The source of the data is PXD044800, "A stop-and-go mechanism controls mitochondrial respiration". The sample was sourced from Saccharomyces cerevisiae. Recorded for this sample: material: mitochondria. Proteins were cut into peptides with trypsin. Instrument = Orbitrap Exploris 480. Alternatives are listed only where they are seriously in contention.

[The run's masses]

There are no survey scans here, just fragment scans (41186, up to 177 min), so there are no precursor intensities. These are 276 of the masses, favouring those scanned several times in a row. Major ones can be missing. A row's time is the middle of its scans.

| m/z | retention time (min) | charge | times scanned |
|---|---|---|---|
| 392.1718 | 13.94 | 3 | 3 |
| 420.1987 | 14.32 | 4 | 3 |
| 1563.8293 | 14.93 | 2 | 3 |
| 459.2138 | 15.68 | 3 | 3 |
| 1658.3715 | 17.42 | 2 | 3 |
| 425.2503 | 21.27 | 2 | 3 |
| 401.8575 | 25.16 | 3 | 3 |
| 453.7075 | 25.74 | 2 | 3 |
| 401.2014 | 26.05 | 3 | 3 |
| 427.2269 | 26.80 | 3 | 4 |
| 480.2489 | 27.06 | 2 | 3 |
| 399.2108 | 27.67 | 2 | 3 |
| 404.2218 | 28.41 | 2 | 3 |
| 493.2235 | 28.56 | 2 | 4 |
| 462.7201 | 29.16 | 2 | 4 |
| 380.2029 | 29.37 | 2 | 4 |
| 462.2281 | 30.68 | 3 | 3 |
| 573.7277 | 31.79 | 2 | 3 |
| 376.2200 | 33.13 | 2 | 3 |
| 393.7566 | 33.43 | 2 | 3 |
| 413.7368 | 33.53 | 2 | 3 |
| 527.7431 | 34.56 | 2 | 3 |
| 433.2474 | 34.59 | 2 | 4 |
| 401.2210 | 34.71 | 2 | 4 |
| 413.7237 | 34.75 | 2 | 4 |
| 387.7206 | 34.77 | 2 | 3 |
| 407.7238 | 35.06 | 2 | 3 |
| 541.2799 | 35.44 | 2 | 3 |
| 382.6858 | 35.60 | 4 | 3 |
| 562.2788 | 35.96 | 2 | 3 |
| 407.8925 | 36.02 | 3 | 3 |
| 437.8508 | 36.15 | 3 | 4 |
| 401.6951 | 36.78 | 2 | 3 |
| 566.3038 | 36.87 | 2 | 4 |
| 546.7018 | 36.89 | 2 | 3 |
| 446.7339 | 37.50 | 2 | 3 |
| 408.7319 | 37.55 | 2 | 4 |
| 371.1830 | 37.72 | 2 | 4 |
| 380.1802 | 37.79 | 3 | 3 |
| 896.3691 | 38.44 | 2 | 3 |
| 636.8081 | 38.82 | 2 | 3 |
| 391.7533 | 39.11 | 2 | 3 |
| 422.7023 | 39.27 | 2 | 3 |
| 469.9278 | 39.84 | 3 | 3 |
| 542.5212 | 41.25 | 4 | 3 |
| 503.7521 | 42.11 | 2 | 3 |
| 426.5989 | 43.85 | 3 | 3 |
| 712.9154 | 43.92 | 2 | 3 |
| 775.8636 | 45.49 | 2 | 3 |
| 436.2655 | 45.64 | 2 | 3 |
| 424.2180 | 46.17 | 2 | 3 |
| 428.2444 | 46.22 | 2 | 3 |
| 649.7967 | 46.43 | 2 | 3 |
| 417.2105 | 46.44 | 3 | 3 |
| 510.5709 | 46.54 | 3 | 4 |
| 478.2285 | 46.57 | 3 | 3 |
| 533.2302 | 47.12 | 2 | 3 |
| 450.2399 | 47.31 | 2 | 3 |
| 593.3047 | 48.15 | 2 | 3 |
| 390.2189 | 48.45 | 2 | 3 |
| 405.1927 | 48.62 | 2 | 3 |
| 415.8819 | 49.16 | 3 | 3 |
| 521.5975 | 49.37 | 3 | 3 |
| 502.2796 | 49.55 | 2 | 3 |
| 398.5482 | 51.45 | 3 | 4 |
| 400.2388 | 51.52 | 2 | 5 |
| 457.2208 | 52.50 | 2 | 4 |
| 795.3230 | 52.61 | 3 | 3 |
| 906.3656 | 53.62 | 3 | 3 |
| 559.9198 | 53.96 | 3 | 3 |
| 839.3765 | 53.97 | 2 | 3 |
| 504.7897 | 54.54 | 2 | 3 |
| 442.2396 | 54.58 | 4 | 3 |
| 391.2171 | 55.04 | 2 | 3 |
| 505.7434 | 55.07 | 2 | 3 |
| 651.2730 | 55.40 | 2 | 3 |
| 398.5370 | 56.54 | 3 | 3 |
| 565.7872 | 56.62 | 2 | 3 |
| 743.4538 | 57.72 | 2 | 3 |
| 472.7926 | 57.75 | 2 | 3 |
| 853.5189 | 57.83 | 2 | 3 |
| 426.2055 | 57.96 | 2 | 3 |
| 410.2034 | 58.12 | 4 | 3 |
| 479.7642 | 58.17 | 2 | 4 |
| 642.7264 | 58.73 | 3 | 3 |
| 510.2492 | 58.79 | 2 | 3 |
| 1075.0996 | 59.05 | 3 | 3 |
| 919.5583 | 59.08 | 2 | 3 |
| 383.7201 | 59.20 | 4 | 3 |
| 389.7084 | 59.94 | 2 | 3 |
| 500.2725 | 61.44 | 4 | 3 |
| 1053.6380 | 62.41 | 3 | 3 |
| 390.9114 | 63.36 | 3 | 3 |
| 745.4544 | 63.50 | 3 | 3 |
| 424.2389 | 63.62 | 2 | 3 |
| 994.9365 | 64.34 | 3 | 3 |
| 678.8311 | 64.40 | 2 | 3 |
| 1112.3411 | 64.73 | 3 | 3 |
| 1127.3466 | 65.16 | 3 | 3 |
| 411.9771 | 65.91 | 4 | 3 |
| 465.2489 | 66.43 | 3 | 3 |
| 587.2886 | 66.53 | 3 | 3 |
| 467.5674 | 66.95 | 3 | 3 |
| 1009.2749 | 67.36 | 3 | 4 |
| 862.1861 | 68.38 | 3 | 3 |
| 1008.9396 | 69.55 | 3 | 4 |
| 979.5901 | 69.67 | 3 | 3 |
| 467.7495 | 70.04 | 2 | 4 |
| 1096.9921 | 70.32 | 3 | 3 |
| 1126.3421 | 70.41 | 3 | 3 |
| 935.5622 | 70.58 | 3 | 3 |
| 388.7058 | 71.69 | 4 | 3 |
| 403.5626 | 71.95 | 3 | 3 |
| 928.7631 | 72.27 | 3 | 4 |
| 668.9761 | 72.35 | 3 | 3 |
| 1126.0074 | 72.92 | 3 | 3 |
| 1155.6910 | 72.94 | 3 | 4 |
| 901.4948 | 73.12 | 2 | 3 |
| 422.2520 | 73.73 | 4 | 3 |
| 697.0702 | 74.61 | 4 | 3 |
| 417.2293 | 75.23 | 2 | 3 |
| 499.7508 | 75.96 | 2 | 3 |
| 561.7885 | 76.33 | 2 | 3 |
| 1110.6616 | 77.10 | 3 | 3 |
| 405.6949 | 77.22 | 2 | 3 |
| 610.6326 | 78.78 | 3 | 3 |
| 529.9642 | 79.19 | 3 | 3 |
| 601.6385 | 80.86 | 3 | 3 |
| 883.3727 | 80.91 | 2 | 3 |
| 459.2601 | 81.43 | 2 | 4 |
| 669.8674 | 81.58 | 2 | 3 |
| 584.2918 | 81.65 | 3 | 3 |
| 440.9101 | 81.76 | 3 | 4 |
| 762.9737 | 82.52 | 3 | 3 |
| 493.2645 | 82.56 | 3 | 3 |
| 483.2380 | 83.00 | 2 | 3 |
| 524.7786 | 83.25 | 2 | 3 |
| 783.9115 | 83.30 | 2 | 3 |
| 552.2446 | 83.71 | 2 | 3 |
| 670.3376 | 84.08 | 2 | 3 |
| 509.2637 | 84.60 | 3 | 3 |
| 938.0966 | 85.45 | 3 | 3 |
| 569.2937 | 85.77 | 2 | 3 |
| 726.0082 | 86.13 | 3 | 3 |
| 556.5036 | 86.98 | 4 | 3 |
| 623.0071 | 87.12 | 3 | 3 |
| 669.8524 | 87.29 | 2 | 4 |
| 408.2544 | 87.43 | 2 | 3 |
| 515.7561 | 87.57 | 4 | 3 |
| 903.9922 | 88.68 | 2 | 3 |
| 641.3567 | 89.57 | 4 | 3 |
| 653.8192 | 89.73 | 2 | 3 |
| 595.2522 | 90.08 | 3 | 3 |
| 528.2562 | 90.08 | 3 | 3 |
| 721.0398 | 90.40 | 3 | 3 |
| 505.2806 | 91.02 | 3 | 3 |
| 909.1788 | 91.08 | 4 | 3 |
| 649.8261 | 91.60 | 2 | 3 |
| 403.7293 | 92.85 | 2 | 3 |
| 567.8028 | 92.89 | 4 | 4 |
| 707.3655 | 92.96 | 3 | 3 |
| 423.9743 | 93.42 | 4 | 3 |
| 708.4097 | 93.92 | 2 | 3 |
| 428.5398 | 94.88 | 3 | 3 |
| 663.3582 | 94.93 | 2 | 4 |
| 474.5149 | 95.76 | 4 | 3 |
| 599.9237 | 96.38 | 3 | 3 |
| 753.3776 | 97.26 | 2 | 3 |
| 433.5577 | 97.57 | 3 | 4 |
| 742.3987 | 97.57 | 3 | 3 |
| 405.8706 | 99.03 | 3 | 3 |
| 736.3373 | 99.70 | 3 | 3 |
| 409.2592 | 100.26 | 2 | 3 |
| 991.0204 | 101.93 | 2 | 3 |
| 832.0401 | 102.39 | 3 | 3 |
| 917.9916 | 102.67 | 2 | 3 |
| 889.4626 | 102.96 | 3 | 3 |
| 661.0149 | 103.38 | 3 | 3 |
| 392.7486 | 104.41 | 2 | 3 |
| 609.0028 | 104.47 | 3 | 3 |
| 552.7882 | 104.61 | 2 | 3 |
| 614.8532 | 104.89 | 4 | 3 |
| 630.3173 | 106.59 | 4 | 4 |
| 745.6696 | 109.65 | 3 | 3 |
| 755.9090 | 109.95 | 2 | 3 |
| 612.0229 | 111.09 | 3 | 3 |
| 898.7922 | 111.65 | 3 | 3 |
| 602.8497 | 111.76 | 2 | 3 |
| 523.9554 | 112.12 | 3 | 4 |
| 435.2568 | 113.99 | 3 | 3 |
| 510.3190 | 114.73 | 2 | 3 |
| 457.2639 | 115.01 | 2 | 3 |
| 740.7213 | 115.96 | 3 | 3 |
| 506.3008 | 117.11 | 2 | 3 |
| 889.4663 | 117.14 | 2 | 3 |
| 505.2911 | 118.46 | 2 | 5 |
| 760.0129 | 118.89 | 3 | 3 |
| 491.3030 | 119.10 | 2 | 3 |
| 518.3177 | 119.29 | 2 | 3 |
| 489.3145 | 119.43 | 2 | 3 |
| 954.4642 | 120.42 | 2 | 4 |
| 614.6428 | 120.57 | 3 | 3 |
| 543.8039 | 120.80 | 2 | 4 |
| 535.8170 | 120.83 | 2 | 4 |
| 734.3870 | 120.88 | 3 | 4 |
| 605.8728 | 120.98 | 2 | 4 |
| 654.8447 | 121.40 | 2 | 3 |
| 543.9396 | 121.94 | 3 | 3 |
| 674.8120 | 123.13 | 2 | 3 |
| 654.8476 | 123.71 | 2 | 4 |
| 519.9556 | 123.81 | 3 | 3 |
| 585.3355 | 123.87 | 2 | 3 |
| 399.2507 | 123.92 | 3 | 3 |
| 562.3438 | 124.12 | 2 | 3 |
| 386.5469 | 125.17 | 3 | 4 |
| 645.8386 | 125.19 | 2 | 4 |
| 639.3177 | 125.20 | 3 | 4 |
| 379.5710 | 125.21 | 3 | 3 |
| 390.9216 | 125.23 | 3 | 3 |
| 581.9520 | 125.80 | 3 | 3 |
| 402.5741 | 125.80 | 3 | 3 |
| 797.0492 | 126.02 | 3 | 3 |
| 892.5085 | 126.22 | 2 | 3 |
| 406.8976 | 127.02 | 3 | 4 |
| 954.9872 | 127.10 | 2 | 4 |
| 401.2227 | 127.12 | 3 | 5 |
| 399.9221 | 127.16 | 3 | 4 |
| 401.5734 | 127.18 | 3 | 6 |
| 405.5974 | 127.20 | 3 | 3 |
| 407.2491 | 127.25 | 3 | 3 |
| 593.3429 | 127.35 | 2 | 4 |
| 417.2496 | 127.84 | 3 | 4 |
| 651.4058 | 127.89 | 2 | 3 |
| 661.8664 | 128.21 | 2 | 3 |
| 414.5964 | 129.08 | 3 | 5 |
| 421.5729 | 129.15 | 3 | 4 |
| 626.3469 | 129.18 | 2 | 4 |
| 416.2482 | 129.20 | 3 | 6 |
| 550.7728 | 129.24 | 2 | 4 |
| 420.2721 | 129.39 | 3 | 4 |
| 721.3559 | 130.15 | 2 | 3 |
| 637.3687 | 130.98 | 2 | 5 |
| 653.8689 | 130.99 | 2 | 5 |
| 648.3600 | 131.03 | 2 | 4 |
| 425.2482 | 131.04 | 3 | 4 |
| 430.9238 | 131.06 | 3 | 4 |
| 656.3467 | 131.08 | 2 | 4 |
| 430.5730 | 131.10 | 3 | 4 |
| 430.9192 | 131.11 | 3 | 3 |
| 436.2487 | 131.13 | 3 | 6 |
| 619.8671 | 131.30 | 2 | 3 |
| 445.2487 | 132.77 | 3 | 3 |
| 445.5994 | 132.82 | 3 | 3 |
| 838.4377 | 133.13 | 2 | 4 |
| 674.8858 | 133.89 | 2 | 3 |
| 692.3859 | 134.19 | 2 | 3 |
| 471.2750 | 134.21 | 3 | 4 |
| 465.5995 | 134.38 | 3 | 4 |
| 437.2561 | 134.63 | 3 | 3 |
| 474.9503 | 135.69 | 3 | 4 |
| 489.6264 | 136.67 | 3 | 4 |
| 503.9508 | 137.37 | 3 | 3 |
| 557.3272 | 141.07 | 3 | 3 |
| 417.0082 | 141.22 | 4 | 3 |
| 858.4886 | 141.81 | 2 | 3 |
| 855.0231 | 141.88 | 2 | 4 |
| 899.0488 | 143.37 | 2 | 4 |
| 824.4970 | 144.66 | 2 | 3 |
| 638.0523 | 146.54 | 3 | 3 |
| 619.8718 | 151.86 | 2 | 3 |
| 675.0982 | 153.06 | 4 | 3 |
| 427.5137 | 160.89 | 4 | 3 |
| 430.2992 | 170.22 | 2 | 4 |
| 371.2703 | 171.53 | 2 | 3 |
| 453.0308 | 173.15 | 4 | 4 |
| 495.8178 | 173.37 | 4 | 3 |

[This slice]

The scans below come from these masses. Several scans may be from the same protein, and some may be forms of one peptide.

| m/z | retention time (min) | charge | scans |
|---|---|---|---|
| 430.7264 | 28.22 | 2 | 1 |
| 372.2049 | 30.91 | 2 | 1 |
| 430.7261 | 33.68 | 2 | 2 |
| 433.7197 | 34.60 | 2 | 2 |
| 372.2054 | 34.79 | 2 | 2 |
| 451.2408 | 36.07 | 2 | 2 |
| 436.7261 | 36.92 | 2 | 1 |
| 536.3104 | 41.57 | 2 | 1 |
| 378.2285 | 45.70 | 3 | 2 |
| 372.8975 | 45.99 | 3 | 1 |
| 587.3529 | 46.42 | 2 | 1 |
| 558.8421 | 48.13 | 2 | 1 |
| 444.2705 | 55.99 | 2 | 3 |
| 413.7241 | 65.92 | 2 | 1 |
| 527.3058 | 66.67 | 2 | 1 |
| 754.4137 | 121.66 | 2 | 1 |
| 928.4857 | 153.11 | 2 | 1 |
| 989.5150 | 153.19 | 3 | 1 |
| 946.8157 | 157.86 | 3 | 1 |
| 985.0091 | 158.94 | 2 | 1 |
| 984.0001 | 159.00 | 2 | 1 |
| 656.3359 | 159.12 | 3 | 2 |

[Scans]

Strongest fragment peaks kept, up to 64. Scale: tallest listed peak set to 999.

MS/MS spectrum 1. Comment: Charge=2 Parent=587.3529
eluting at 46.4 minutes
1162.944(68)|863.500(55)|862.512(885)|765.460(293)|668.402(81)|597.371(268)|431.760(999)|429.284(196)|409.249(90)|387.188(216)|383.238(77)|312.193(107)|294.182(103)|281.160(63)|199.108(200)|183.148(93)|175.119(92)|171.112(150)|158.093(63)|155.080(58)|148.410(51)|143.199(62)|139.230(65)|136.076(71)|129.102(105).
Ranking:
1. TPLPPAPAPK[Carbamidomethyl]K 75%
Source protein: ADP,ATP carrier protein 2 (PET9, P18239), if the peptide is right
Annotated peaks: 431.760 y8++, 862.512 y8, 765.460 y7, 597.371 y5, 199.108 b2, 429.284 y3, 171.112 a2, 312.193 b3, 129.102 y1-H2O, 294.182 b3-H2O, 409.249 b4, 668.402 y6, 383.238 y7++

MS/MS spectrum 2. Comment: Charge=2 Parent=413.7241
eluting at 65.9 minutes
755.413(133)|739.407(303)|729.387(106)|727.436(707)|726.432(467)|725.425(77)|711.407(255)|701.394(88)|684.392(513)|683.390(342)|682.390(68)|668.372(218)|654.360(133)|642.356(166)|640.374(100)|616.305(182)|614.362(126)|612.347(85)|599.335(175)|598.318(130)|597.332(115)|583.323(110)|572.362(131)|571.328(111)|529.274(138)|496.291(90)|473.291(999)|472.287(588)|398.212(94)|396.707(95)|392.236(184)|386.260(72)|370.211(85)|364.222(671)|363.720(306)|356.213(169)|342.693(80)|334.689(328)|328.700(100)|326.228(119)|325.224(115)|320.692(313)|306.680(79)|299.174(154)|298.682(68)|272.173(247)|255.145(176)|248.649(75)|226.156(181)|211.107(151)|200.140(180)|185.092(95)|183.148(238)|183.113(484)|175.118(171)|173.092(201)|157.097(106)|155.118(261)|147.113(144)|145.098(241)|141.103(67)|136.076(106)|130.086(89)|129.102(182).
Ranking:
1. TAASPIE[Dehydrated]R 35%
Source protein: ADP,ATP carrier protein 2 (PET9, P18239) (or a close relative), if the peptide is right
Annotated peaks: 145.098 a2, 173.092 b2, 175.118 y1, 654.360 y6, 583.323 y5, 496.291 y4, 248.649 y4++

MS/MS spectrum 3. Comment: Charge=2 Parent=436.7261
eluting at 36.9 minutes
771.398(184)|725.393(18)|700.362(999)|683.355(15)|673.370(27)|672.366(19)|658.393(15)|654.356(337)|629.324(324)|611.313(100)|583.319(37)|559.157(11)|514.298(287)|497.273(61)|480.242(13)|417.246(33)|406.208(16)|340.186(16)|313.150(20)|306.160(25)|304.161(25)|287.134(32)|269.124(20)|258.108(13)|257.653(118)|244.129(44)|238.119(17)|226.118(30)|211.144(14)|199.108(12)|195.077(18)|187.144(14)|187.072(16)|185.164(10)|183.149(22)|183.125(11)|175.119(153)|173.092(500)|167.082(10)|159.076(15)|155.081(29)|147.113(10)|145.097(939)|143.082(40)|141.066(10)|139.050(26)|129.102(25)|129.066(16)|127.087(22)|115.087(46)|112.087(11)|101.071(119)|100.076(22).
Ranking:
1. TAAS[Formyl]PIER 90%
Source protein: ADP,ATP carrier protein 2 (PET9, P18239) (or a close relative)
Annotated peaks: 700.362 y6, 145.097 a2, 173.092 b2, 629.324 y5, 514.298 y4, 771.398 y7, 175.119 y1, 257.653 y4++, 611.313 y5-H2O, 497.273 y4-NH3, 115.087 internal-AA-CO, 244.129 b3, 143.082 internal-AA, 417.246 y3, 287.134 y2-NH3, 226.118 b3-H2O, 155.081 b2-H2O, 304.161 y2, 306.160 y5-H2O++, 183.149 internal-PI-CO, 340.186 internal-PIE, 187.072 internal-AS[Formyl], 159.076 internal-AS[Formyl]-CO, 211.144 internal-PI, 258.108 internal-AAS[Formyl], 112.087 imm. R-NH3

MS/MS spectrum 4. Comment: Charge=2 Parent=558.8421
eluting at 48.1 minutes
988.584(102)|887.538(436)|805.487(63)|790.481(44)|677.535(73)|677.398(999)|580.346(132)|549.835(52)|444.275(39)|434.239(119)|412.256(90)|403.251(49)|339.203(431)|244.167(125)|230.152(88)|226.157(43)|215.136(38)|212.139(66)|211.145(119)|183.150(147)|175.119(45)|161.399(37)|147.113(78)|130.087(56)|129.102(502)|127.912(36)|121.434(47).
Ranking:
1. KTPLPPAPAPK 99%
Source protein: ADP,ATP carrier protein 2 (PET9, P18239)
Annotated peaks: 677.398 y7, 129.102 y1-H2O, 887.538 y9, 339.203 y7++, 183.150 internal-PL-CO, 580.346 y6, 244.167 y2, 434.239 internal-PPAPA, 211.145 internal-PL, 988.584 y10, 412.256 y4, 230.152 b2, 147.113 y1, 212.139 b2-H2O, 130.087 y1-NH3, 549.835 p-H2O++, 790.481 y8, 226.157 y2-H2O, 444.275 y9++

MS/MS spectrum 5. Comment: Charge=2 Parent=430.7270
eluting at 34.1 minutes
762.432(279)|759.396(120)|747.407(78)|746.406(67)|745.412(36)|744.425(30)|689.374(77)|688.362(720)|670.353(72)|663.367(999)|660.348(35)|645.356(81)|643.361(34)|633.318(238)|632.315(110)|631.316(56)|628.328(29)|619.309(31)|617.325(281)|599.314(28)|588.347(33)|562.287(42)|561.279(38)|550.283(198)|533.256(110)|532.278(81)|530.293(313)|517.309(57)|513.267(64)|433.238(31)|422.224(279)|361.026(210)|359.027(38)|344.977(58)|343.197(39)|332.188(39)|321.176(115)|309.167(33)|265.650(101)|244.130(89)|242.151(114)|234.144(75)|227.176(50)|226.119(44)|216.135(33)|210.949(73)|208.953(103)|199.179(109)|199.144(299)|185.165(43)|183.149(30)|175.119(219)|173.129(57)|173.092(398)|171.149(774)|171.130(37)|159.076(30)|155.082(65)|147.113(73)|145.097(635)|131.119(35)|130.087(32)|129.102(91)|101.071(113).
Against scan 3, the neutral mass is about 12.00 Da lighter. Shared peaks include that scan's b2, b3 and y1. Moved by the same mass: that scan's y5 to 617.325, y6 to 688.362, y7 to 759.396.
Ranking:
1. TAASP[Oxidation]IER 55%
Source protein: ADP,ATP carrier protein 2 (PET9, P18239) (or a close relative), if the peptide is right
Annotated peaks: 688.362 y6, 145.097 a2, 173.092 b2, 530.293 y4, 617.325 y5, 175.119 y1, 759.396 y7, 265.650 y4++, 244.130 b3, 670.353 y6-H2O, 155.082 b2-H2O, 513.267 y4-NH3, 226.119 b3-H2O, 309.167 y5++, 216.135 a3, 599.314 y5-H2O

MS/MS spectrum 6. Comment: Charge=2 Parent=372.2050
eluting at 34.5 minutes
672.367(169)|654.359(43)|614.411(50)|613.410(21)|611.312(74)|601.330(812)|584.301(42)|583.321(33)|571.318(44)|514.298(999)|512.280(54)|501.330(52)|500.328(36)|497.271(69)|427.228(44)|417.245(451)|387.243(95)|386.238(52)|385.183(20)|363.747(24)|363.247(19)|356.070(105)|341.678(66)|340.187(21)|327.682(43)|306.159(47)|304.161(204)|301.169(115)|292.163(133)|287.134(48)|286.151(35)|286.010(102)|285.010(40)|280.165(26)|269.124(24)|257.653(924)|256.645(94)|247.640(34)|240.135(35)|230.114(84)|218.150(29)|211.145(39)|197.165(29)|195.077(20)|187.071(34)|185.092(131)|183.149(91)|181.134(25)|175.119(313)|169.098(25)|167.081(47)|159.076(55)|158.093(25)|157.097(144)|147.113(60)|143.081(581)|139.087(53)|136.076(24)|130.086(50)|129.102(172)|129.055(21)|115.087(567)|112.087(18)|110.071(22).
Compared with scan 3, the neutral mass is about 129.04 Da lighter. Recurring here: that scan's y1, y2, y3, y4 and y4++.
Ranking:
1. AASPIER 99%
Source protein: ADP,ATP carrier protein 2 (PET9, P18239) (or a close relative)
Annotated peaks: 514.298 y4, 257.653 y4++, 601.330 y5, 143.081 b2, 115.087 a2, 417.245 y3, 175.119 y1, 304.161 y2, 672.367 y6, 157.097 internal-SP-CO, 292.163 y5-H2O++, 185.092 internal-SP, 301.169 y5++, 183.149 internal-PI-CO, 230.114 b3, 497.271 y4-NH3, 159.076 internal-AS, 287.134 y2-NH3, 167.081 internal-SP-H2O, 654.359 y6-H2O, 327.682 y6-H2O++, 584.301 y5-NH3, 211.145 internal-PI, 286.151 y2-H2O, 583.321 y5-H2O, 158.093 y1-NH3, 340.187 internal-PIE, 112.087 imm. R-NH3

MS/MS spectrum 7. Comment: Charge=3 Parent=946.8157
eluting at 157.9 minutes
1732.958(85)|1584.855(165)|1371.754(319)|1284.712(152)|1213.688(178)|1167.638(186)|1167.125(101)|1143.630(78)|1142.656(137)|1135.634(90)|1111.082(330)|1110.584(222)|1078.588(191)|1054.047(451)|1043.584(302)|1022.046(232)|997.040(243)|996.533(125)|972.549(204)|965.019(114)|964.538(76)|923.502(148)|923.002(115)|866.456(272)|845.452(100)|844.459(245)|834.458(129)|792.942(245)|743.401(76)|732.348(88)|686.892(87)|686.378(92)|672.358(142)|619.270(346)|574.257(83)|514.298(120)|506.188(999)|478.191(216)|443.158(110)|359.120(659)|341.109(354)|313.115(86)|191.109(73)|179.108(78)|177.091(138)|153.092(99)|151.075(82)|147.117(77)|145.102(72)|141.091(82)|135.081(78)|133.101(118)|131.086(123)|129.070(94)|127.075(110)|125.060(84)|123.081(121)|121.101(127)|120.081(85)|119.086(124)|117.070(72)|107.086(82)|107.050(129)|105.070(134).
Ranking:
1. [Formyl]-ESNFLIDFLM[Oxidation]GGVSAAVAKTAASPIER 90%
Source protein: ADP,ATP carrier protein 2 (PET9, P18239)
Annotated peaks: 506.188 b4, 359.120 b3, 1054.047 y21++, 341.109 b3-H2O, 619.270 b5, 1111.082 y22++ iso1, 1371.754 y14, 1043.584 y10, 866.456 y18++, 844.459 y8, 792.942 y17++, 997.040 y20++ iso1, 1022.046 y21-CH4SO++, 1110.584 y22++, 478.191 a4, 972.549 y9, 1078.588 y22-CH4SO++, 1213.688 y12, 1584.855 y17, 1284.712 y13, 923.502 y19++ iso1, 672.358 y6, 1142.656 y11, 834.458 y18-CH4SO++, 996.533 y20++, 514.298 y4, 923.002 y19++, 1167.125 y23++, 686.378 y14++, 732.348 b6, 120.081 imm. F, 743.401 y7, 964.538 y20-CH4SO++

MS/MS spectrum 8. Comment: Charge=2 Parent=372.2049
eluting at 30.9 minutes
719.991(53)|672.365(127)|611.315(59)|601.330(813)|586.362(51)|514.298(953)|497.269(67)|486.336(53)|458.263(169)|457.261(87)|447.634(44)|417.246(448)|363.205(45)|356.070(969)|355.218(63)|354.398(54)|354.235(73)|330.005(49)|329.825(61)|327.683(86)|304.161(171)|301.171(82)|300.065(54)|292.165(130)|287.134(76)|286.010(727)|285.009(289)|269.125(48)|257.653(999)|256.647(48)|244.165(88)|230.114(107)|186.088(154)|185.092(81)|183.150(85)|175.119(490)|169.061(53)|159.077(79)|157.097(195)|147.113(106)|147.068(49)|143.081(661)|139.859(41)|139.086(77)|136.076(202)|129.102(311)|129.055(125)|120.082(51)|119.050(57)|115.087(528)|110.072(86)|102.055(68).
The same precursor as scan 6, but 4 min earlier. Shared peaks include scan 6's y1, y2, y3, y4, y4++, y5, y5++ and y6.
Ranking:
1. AASPIER 99%
Source protein: ADP,ATP carrier protein 2 (PET9, P18239) (or a close relative)
Annotated peaks: 257.653 y4++, 514.298 y4, 601.330 y5, 143.081 b2, 115.087 a2, 175.119 y1, 417.246 y3, 157.097 internal-SP-CO, 304.161 y2, 292.165 y5-H2O++, 672.365 y6, 230.114 b3, 327.683 y6-H2O++, 301.171 y5++, 185.092 internal-SP, 159.077 internal-AS, 287.134 y2-NH3, 102.055 imm. E, 497.269 y4-NH3

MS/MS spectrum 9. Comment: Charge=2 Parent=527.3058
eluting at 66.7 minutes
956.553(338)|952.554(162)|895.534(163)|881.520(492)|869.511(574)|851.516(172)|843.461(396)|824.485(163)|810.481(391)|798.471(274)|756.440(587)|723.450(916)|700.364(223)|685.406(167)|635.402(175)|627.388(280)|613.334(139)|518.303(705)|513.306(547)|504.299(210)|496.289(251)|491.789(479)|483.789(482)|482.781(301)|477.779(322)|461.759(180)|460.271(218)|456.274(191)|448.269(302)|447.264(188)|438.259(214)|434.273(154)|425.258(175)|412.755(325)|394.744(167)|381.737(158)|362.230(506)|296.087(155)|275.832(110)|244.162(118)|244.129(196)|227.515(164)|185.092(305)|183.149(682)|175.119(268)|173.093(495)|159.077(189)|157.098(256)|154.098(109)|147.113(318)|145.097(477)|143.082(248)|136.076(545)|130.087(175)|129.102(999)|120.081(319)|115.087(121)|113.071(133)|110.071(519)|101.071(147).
Against scan 3, the neutral mass is about 181.16 Da heavier. Recurring here: that scan's b2 and b3. Moved by the same mass: scan 3's y5 to 810.481 (y7 here), y6 to 881.520 (y8 here), y7 to 952.554 (y9 here).
Ranking:
1. TAASPIE[Dehydrated]RVK 85%
Source protein: ADP,ATP carrier protein 2 (PET9, P18239) (or a close relative)
Annotated peaks: 129.102 y1-H2O, 723.450 y6, 518.303 p-H2O++, 513.306 y4, 362.230 y6++, 173.093 b2, 881.520 y8, 145.097 a2, 810.481 y7, 147.113 y1, 496.289 y4-NH3, 244.129 b3, 130.087 y1-NH3, 952.554 y9

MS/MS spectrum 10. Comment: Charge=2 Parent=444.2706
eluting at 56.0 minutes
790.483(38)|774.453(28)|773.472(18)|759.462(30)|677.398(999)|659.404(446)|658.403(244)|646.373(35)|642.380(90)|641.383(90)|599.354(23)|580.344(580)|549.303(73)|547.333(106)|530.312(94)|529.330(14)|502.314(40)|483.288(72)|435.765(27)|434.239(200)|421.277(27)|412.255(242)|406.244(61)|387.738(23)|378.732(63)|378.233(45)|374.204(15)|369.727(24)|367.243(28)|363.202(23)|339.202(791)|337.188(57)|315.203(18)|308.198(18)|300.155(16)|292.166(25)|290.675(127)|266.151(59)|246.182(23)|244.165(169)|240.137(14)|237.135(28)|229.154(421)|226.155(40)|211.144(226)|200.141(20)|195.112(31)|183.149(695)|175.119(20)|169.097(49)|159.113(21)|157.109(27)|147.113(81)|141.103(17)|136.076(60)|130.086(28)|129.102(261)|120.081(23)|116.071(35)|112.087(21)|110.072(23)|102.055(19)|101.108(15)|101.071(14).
Against scan 4, this peptide measures about 229.14 Da lighter. The peaks in common include that scan's y1, y2, y4, y6, y7, y7++ and y8.
Ranking:
1. PLPPAPAPK 99%
Source protein: ADP,ATP carrier protein 2 (PET9, P18239)
Annotated peaks: 677.398 y7, 339.202 y7++, 183.149 a2, 580.344 y6, 129.102 y1-H2O, 412.255 y4, 211.144 b2, 434.239 internal-PPAPA, 244.165 y2, 290.675 y6++, 147.113 y1, 483.288 y5, 266.151 internal-PPA, 337.188 internal-PAPA, 169.097 internal-PA, 226.155 y2-H2O, 790.483 y8, 195.112 internal-PP, 130.086 y1-NH3, 363.202 internal-PPAP, 315.203 y3, 308.198 b3, 141.103 internal-PA-CO, 101.108 imm. K

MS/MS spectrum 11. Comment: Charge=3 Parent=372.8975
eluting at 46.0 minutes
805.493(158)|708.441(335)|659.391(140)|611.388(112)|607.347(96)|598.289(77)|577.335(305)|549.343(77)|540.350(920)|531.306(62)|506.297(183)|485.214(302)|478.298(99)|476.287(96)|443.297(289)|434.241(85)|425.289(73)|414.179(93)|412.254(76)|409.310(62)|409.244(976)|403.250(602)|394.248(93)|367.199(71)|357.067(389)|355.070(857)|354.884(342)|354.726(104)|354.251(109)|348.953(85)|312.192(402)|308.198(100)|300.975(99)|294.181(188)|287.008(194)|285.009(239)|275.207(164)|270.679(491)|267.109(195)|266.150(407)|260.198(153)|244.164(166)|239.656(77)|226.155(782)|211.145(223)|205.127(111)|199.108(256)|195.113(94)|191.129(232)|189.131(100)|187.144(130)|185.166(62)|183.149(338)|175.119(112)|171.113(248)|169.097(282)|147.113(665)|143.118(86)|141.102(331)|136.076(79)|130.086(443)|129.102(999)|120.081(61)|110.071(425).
Ranking:
1. TPLPPAPAPKK 99%
Source protein: ADP,ATP carrier protein 2 (PET9, P18239)
Annotated peaks: 129.102 y1-H2O, 409.244 b4, 540.350 y5, 226.155 internal-PK, 147.113 y1, 403.250 y8++, 270.679 y5++, 130.086 y1-NH3, 266.150 internal-PPA, 312.192 b3, 183.149 internal-PL-CO, 708.441 y7, 141.102 internal-PA-CO, 577.335 b6, 443.297 y4, 169.097 internal-PA, 199.108 b2, 171.113 a2, 211.145 internal-PL, 294.181 b3-H2O, 506.297 b5, 275.207 y2, 805.493 y8, 611.388 y6, 354.251 y3-H2O, 354.726 y7++, 308.198 internal-PLP, 476.287 internal-PLPPA, 195.113 internal-PP, 394.248 internal-PAPK, 434.241 internal-PPAPA, 549.343 a6, 425.289 y4-H2O

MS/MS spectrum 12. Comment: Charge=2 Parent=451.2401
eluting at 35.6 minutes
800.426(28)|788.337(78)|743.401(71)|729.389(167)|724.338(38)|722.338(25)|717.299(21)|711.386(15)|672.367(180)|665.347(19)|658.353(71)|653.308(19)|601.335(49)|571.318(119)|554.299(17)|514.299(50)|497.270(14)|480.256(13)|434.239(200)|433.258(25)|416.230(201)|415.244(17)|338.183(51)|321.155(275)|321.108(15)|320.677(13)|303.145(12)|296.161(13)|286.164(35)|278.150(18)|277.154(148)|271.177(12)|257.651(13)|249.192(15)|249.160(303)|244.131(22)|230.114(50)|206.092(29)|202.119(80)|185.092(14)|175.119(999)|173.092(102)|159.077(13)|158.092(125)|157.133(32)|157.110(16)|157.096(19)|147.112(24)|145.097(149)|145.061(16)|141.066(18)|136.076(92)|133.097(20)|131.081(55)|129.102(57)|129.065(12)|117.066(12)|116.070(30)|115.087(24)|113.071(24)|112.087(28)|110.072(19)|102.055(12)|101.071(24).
Ranking:
1. TAASPIE[Carbamidomethyl]R 45%
2. [Carbamidomethyl]-TAASPIER 25%
The site of the modification is ambiguous.
Source protein: ADP,ATP carrier protein 2 (PET9, P18239) (or a close relative), if the peptide is right
Annotated peaks under the best match: 175.119 y1, 729.389 y6, 145.097 a2, 158.092 y1-NH3, 571.318 y4, 173.092 b2, 658.353 y5, 131.081 internal-AS-CO, 230.114 internal-AAS, 286.164 y4++, 800.426 y7, 112.087 imm. R-NH3, 244.131 b3, 157.096 internal-SP-CO, 141.066 internal-AS-H2O, 554.299 y4-NH3, 157.110 y1-H2O, 185.092 internal-SP, 159.077 internal-AS, 320.677 y5-H2O++

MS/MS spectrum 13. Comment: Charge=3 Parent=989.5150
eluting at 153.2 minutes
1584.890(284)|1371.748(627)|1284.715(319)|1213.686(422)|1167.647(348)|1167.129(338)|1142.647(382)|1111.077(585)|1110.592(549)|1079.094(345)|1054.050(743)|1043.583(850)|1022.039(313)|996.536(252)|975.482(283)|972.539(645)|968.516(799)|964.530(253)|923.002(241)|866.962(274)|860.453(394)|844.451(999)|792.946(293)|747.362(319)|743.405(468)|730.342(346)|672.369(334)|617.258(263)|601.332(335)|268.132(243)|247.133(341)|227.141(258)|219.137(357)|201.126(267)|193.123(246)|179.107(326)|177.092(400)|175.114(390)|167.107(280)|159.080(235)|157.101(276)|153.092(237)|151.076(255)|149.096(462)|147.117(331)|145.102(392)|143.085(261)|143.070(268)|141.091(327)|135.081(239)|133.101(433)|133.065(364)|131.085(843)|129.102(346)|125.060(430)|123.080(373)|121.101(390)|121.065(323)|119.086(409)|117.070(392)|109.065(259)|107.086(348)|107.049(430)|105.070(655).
Against scan 7, the neutral mass is about 128.10 Da heavier. The peaks in common include scan 7's y13, y14, y17++, y19++, y20++, y21++, y22++ and y23++. Shifted by that mass: scan 7's b5 to 747.362 (b6 here), b6 to 860.453 (b7 here).
Ranking:
1. [Formyl]-KESNFLIDFLM[Oxidation]GGVSAAVAKTAASPIER 65%
2. KES[Formyl]NFLIDFLM[Oxidation]GGVSAAVAKTAASPIER 10%
The site of the modification is ambiguous.
Source protein: ADP,ATP carrier protein 2 (PET9, P18239), if the peptide is right
Annotated peaks under the best match: 844.451 y8, 1043.583 y10, 1054.050 y21++, 972.539 y9, 1371.748 y14, 1110.592 y22++, 743.405 y7, 1213.686 y12, 860.453 b7, 1142.647 y11, 129.102 a1, 730.342 b6-NH3, 1167.129 y23++, 601.332 y5, 672.369 y6, 747.362 b6, 1284.715 y13, 792.946 y17++, 1584.890 y17, 975.482 b8, 617.258 b5-NH3, 964.530 y20-CH4SO++, 996.536 y20++, 268.132 b2-H2O, 923.002 y19++

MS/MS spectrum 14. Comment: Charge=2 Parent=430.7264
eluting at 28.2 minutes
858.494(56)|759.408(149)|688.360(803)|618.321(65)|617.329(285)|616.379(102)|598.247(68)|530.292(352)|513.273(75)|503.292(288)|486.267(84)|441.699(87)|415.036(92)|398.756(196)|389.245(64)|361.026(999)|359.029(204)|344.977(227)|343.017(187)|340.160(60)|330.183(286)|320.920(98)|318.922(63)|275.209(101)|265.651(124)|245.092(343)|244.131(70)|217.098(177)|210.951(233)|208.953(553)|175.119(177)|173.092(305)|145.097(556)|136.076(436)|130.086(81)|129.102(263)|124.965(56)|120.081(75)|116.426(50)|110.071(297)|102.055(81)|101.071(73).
Against scan 3, the neutral mass is about 12.00 Da lighter. The peaks in common include that scan's b2, b3 and y1. Shifted by that mass: that scan's y5 to 617.329, y6 to 688.360, y7 to 759.408.
Ranking:
1. TAASP[Oxidation]IER 70%
Source protein: ADP,ATP carrier protein 2 (PET9, P18239) (or a close relative), if the peptide is right
Annotated peaks: 688.360 y6, 145.097 a2, 530.292 y4, 173.092 b2, 617.329 y5, 175.119 y1, 759.408 y7, 265.651 y4++, 102.055 imm. E, 513.273 y4-NH3, 244.131 b3

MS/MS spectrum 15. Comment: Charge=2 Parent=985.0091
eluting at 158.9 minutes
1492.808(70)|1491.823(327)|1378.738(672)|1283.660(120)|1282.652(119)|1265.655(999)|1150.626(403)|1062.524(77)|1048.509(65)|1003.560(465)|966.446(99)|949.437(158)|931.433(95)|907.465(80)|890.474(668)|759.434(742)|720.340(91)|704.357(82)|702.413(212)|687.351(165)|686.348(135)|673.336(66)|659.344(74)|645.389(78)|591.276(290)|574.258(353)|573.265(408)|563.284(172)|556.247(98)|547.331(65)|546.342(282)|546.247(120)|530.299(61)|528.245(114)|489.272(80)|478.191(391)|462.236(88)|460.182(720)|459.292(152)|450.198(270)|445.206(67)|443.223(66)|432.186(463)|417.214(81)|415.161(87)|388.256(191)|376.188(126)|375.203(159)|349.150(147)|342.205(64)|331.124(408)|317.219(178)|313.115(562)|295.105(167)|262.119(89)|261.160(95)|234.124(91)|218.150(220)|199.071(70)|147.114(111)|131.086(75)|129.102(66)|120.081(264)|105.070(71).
Ranking:
1. ESNFLIDFLMGGVSAAVAK 99%
Source protein: ADP,ATP carrier protein 2 (PET9, P18239)
Annotated peaks: 1265.655 y13, 759.434 y9, 460.182 b4-H2O, 1378.738 y14, 890.474 y10, 313.115 b3-H2O, 1003.560 y11, 331.124 b3, 573.265 b5-H2O, 1150.626 y12, 478.191 b4, 1491.823 y15, 591.276 b5, 450.198 a4, 120.081 imm. F, 218.150 y2, 702.413 y8, 388.256 y4, 317.219 y3, 563.284 a5, 375.203 internal-NFL, 949.437 b8-NH3, 459.292 y5, 349.150 internal-SNF, 686.348 b6-H2O, 376.188 internal-IDF, 147.114 y1, 966.446 b8, 261.160 internal-FL, 234.124 internal-NF-CO, 262.119 internal-NF, 462.236 internal-SNFL, 704.357 b6, 489.272 internal-FLID, 645.389 y7, 199.071 b2-H2O, 129.102 y1-H2O

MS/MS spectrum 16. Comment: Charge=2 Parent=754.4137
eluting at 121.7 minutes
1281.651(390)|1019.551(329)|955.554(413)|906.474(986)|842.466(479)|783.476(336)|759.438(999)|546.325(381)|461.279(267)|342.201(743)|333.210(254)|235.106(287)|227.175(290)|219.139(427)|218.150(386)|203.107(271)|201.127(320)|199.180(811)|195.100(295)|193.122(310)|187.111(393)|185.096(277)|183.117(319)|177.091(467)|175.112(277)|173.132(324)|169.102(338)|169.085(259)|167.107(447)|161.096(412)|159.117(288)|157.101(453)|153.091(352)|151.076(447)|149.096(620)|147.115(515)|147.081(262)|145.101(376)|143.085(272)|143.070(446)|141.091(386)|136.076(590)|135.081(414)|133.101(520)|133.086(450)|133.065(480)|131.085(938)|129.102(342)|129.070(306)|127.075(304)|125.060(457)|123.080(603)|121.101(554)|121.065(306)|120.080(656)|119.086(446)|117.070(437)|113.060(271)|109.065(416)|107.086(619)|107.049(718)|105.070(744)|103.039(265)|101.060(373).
Relative to scan 15, the neutral mass is about 461.19 Da lighter. The peaks in common include scan 15's y1, y2 and y9.
Ranking:
1. LIDFLM[Oxidation]GGVSAAVAK 99%
Source protein: ADP,ATP carrier protein 2 (PET9, P18239)
Annotated peaks: 759.438 y9, 906.474 y10, 199.180 a2, 342.201 b3, 120.080 imm. F, 147.115 y1, 955.554 y11-CH4SO, 1281.651 y13, 218.150 y2, 546.325 y6, 129.102 y1-H2O, 1019.551 y11, 201.127 y2-NH3, 227.175 b2

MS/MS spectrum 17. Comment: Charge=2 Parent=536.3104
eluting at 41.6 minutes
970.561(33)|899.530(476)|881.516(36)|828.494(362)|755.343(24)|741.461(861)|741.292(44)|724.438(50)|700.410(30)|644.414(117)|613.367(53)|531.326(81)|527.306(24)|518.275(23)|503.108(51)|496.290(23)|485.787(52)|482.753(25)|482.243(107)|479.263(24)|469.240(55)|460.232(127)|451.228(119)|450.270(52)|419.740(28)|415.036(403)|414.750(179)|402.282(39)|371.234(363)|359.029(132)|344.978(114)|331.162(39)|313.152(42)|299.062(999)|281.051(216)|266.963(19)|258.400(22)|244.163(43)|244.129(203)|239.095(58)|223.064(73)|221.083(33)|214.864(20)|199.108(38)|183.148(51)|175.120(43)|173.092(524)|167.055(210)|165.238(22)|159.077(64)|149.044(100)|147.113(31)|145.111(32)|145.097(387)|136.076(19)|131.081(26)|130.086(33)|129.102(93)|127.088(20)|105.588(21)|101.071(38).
Relative to scan 9, the neutral mass is about 18.01 Da heavier. Shared peaks include that scan's b2, b3 and y1. Shifted by that mass, divided by the ion's charge: that scan's y4 to 531.326, y6 to 741.461, y6++ to 371.234, y7 to 828.494, y8 to 899.530.
Ranking:
1. TAASPIERVK 99%
Source protein: ADP,ATP carrier protein 2 (PET9, P18239) (or a close relative)
Annotated peaks: 741.461 y6, 173.092 b2, 899.530 y8, 145.097 a2, 371.234 y6++, 828.494 y7, 244.129 b3, 414.750 y7++, 644.414 y5, 129.102 y1-H2O, 531.326 y4, 159.077 internal-AS, 450.270 y8++, 485.787 y9++, 724.438 y6-NH3, 313.152 b4-H2O, 402.282 y3, 331.162 b4, 881.516 y8-H2O, 970.561 y9, 130.086 y1-NH3, 147.113 y1, 131.081 internal-AS-CO, 527.306 p-H2O++, 496.290 internal-PIER

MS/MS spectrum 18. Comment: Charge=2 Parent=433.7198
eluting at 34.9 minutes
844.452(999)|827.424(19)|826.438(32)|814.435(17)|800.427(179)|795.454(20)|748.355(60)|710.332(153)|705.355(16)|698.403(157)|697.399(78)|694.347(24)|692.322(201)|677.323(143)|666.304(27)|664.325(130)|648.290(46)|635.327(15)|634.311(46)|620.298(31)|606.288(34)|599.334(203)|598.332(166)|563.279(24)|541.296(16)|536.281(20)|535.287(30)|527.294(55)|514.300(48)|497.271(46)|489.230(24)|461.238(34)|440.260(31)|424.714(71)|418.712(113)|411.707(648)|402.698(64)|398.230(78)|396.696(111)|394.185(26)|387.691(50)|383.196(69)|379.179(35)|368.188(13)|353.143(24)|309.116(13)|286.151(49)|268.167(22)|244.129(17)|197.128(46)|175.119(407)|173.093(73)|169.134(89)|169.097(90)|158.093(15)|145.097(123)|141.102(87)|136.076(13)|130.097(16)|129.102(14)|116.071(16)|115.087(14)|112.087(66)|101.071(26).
Relative to scan 3, the neutral mass is about 6.01 Da lighter. The peaks in common include scan 3's b2, b3 and y1. Shifted by that mass: that scan's y6 to 694.347.
Ranking:
1. TAASPIER, carrying a sodium ion in place of a proton (+21.982 Da) at an undetermined site 90%
Source protein: ADP,ATP carrier protein 2 (PET9, P18239) (or a close relative)
Annotated peaks: 175.119 y1, 692.322 b7, 677.323 y6-NH3, 664.325 a7, 145.097 a2, 173.093 b2, 424.714 p-H2O++, 383.196 y7++, 112.087 imm. R-NH3, 748.355 y7-NH3, 606.288 y5-NH3, 694.347 y6, 536.281 y4, 244.129 b3, 541.296 b6, 158.093 y1-NH3, 309.116 y2-NH3

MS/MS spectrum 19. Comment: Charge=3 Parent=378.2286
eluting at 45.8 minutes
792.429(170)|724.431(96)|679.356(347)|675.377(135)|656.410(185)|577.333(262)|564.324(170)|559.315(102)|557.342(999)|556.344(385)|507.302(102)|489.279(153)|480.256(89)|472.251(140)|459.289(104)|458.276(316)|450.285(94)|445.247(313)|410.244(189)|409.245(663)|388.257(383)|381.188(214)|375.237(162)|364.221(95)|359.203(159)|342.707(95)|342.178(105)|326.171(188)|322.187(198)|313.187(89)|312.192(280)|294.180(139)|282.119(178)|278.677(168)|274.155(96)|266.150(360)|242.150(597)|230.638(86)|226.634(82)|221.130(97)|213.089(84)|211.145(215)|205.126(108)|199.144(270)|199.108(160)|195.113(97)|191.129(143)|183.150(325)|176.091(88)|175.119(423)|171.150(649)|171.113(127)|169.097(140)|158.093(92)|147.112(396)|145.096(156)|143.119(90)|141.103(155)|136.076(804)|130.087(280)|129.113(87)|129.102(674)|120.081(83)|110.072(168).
Relative to scan 11, the neutral mass is about 15.99 Da heavier. Recurring here: that scan's b2, b3, b4, b6 and y1. Shifted by that mass, divided by the ion's charge: that scan's y4 to 459.289, y5 to 556.344, y5++ to 278.677, y7 to 724.431.
Ranking:
1. TPLPPAPAP[Oxidation]KK 55%
Source protein: ADP,ATP carrier protein 2 (PET9, P18239), if the peptide is right
Annotated peaks: 129.102 y1-H2O, 409.245 b4, 147.112 y1, 556.344 y5, 388.257 y3, 266.150 internal-PPA, 312.192 b3, 130.087 y1-NH3, 577.333 b6, 278.677 y5++, 199.108 b2, 294.180 b3-H2O, 171.113 a2, 459.289 y4, 559.315 b6-H2O, 724.431 y7, 313.187 internal-AP[Oxidation]K

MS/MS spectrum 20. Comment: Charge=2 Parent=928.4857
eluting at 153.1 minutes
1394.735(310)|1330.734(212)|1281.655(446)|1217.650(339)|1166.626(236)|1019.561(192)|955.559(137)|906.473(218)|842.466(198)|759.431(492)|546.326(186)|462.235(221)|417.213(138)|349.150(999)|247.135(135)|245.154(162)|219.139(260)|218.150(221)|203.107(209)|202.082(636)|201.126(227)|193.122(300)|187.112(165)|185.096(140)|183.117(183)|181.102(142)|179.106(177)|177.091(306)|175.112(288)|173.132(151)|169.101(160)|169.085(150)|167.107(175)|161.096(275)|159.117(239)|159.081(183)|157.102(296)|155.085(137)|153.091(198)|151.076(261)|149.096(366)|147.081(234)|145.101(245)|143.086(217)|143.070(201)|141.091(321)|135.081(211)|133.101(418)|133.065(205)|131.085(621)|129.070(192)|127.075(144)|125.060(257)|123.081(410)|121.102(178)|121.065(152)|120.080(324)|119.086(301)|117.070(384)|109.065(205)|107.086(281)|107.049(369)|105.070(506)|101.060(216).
Compared with scan 16, the neutral mass is about 348.14 Da heavier. Recurring here: that scan's y2, y6, y9, y10, y11 and y13.
Ranking:
1. SNFLIDFLM[Oxidation]GGVSAAVAK 99%
Source protein: ADP,ATP carrier protein 2 (PET9, P18239)
Annotated peaks: 349.150 b3, 202.082 b2, 759.431 y9, 1281.655 y13, 1217.650 y13-CH4SO, 120.080 imm. F, 1394.735 y14, 1166.626 y12, 201.126 y2-NH3, 462.235 b4, 218.150 y2, 906.473 y10, 1330.734 y14-CH4SO, 1019.561 y11, 546.326 y6, 955.559 y11-CH4SO

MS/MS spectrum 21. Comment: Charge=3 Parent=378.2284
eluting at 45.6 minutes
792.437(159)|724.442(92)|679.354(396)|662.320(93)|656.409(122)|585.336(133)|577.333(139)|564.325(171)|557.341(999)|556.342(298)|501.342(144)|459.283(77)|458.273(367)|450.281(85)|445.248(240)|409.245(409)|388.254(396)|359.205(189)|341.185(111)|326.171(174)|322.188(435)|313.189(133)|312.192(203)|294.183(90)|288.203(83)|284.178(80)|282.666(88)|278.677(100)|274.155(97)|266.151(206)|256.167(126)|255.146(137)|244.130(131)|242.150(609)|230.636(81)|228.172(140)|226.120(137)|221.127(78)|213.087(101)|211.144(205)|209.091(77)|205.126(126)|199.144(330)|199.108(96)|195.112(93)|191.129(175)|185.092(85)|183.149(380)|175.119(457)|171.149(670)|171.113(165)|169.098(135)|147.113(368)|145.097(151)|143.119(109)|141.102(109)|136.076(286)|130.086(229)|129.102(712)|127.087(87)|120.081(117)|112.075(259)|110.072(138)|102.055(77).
Ranking:
1. TPLPPAPAP[Oxidation]KK 45%
Source protein: ADP,ATP carrier protein 2 (PET9, P18239), if the peptide is right
Annotated peaks: 129.102 y1-H2O, 409.245 b4, 388.254 y3, 147.113 y1, 556.342 y5, 130.086 y1-NH3, 312.192 b3, 171.113 a2, 577.333 b6, 278.677 y5++, 199.108 b2, 724.442 y7, 294.183 b3-H2O, 459.283 y9-NH3++

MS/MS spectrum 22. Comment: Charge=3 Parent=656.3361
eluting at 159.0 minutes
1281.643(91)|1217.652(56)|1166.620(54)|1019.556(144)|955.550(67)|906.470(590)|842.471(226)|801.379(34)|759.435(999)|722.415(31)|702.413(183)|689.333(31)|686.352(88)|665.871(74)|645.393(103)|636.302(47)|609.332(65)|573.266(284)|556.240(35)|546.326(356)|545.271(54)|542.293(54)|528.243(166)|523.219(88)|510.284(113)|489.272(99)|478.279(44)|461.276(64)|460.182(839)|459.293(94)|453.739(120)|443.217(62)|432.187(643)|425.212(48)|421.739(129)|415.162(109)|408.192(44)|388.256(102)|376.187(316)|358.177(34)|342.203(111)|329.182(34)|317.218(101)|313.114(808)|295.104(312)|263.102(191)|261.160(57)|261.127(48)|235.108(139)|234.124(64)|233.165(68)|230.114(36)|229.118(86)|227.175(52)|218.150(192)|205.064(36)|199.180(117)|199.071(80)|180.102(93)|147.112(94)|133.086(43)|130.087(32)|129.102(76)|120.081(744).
Compared with scan 15, the neutral mass is about 2.02 Da lighter. The peaks in common include that scan's y1, y2, y3, y4, y5, y7, y8 and y9.
Ranking:
1. [Glu->pyro-Glu]-ESNFLIDFLM[Oxidation]GGVSAAVAK 75%
Source protein: ADP,ATP carrier protein 2 (PET9, P18239), if the peptide is right
Annotated peaks: 759.435 y9, 460.182 b4, 313.114 b3, 120.081 imm. F, 432.187 a4, 906.470 y10, 546.326 y6, 376.187 internal-IDF, 295.104 b3-H2O, 573.266 b5, 842.471 y10-CH4SO, 218.150 y2, 263.102 internal-DF, 702.413 y8, 1019.556 y11, 235.108 internal-DF-CO, 421.739 y10-CH4SO++, 453.739 y10++, 199.180 internal-LI-CO, 510.284 y11++, 342.203 internal-LID, 645.393 y7, 388.256 y4, 317.218 y3, 489.272 internal-FLID, 147.112 y1, 459.293 y5, 1281.643 y13, 686.352 b6, 523.219 internal-DFLM[Oxidation], 229.118 internal-ID, 199.071 b2, 129.102 y1-H2O, 233.165 internal-FL-CO, 955.550 y11-CH4SO, 261.160 internal-FL, 1217.652 y13-CH4SO, 1166.620 y12, 545.271 a5, 227.175 internal-LI, 261.127 internal-LM[Oxidation], 478.279 y11-CH4SO++, 408.192 internal-FLM[Oxidation], 205.064 internal-M[Oxidation]G, 230.114 internal-SAA, 556.240 b5-NH3, 801.379 b7, 329.182 internal-VSAA, 130.087 y1-NH3

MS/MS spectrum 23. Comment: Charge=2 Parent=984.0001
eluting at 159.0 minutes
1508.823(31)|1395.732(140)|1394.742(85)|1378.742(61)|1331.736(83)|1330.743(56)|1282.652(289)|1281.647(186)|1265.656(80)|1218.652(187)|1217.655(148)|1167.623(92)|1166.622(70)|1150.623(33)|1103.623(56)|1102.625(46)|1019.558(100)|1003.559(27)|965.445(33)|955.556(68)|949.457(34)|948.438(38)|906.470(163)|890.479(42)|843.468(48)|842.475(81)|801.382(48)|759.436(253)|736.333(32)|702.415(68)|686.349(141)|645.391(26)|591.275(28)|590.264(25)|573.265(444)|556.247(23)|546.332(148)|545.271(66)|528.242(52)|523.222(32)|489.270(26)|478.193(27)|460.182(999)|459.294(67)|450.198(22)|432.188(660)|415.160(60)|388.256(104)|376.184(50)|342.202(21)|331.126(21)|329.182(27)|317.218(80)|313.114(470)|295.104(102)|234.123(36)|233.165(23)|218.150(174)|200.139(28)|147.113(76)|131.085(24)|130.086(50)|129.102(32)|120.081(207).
Ranking: unidentified

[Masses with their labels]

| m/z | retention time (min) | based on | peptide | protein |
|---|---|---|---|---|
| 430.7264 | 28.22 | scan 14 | TAASP[Oxidation]IER (uncertain) | PET9 (or a close relative), if the peptide is right |
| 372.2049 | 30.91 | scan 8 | AASPIER | PET9 (or a close relative) |
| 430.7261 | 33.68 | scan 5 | TAASP[Oxidation]IER (uncertain) | PET9 (or a close relative), if the peptide is right |
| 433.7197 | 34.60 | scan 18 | TAASPIER and a sodium ion in place of a proton (+21.982 Da), position not fixed by the fragments | PET9 (or a close relative) |
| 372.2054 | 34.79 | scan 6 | AASPIER | PET9 (or a close relative) |
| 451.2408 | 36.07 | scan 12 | TAASPIE[Carbamidomethyl]R (only a guess) | PET9 (or a close relative), if the peptide is right |
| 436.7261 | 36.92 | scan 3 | TAAS[Formyl]PIER | PET9 (or a close relative) |
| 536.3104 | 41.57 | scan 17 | TAASPIERVK | PET9 (or a close relative) |
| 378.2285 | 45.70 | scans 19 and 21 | TPLPPAPAP[Oxidation]KK (uncertain) | PET9, if the peptide is right |
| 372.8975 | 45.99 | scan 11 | TPLPPAPAPKK | PET9 |
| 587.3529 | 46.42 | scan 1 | TPLPPAPAPK[Carbamidomethyl]K (uncertain) | PET9, if the peptide is right |
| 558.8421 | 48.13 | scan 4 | KTPLPPAPAPK | PET9 |
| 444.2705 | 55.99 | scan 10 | PLPPAPAPK | PET9 |
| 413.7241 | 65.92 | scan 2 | TAASPIE[Dehydrated]R (only a guess) | PET9 (or a close relative), if the peptide is right |
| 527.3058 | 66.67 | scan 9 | TAASPIE[Dehydrated]RVK | PET9 (or a close relative) |
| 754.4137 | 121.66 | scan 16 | LIDFLM[Oxidation]GGVSAAVAK | PET9 |
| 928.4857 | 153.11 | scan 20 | SNFLIDFLM[Oxidation]GGVSAAVAK | PET9 |
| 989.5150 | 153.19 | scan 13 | [Formyl]-KESNFLIDFLM[Oxidation]GGVSAAVAKTAASPIER (uncertain) | PET9, if the peptide is right |
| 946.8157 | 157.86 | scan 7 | [Formyl]-ESNFLIDFLM[Oxidation]GGVSAAVAKTAASPIER | PET9 |
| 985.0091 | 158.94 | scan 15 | ESNFLIDFLMGGVSAAVAK | PET9 |
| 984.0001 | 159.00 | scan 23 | unlabelled | - |
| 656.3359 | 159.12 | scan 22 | [Glu->pyro-Glu]-ESNFLIDFLM[Oxidation]GGVSAAVAK (uncertain) | PET9, if the peptide is right |

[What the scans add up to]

- Scans 3, 4, 6, 7, 8, 9, 10, 11, 15, 16, 17, 18 and 20: 10 peptides of ADP,ATP carrier protein 2 (PET9, P18239). These scans cover residues 8-48 of its 318 residues. 3 of the peptides could also come from a close relative. Scans 1, 2, 5, 12, 13, 14, 19, 21 and 22 may belong here too.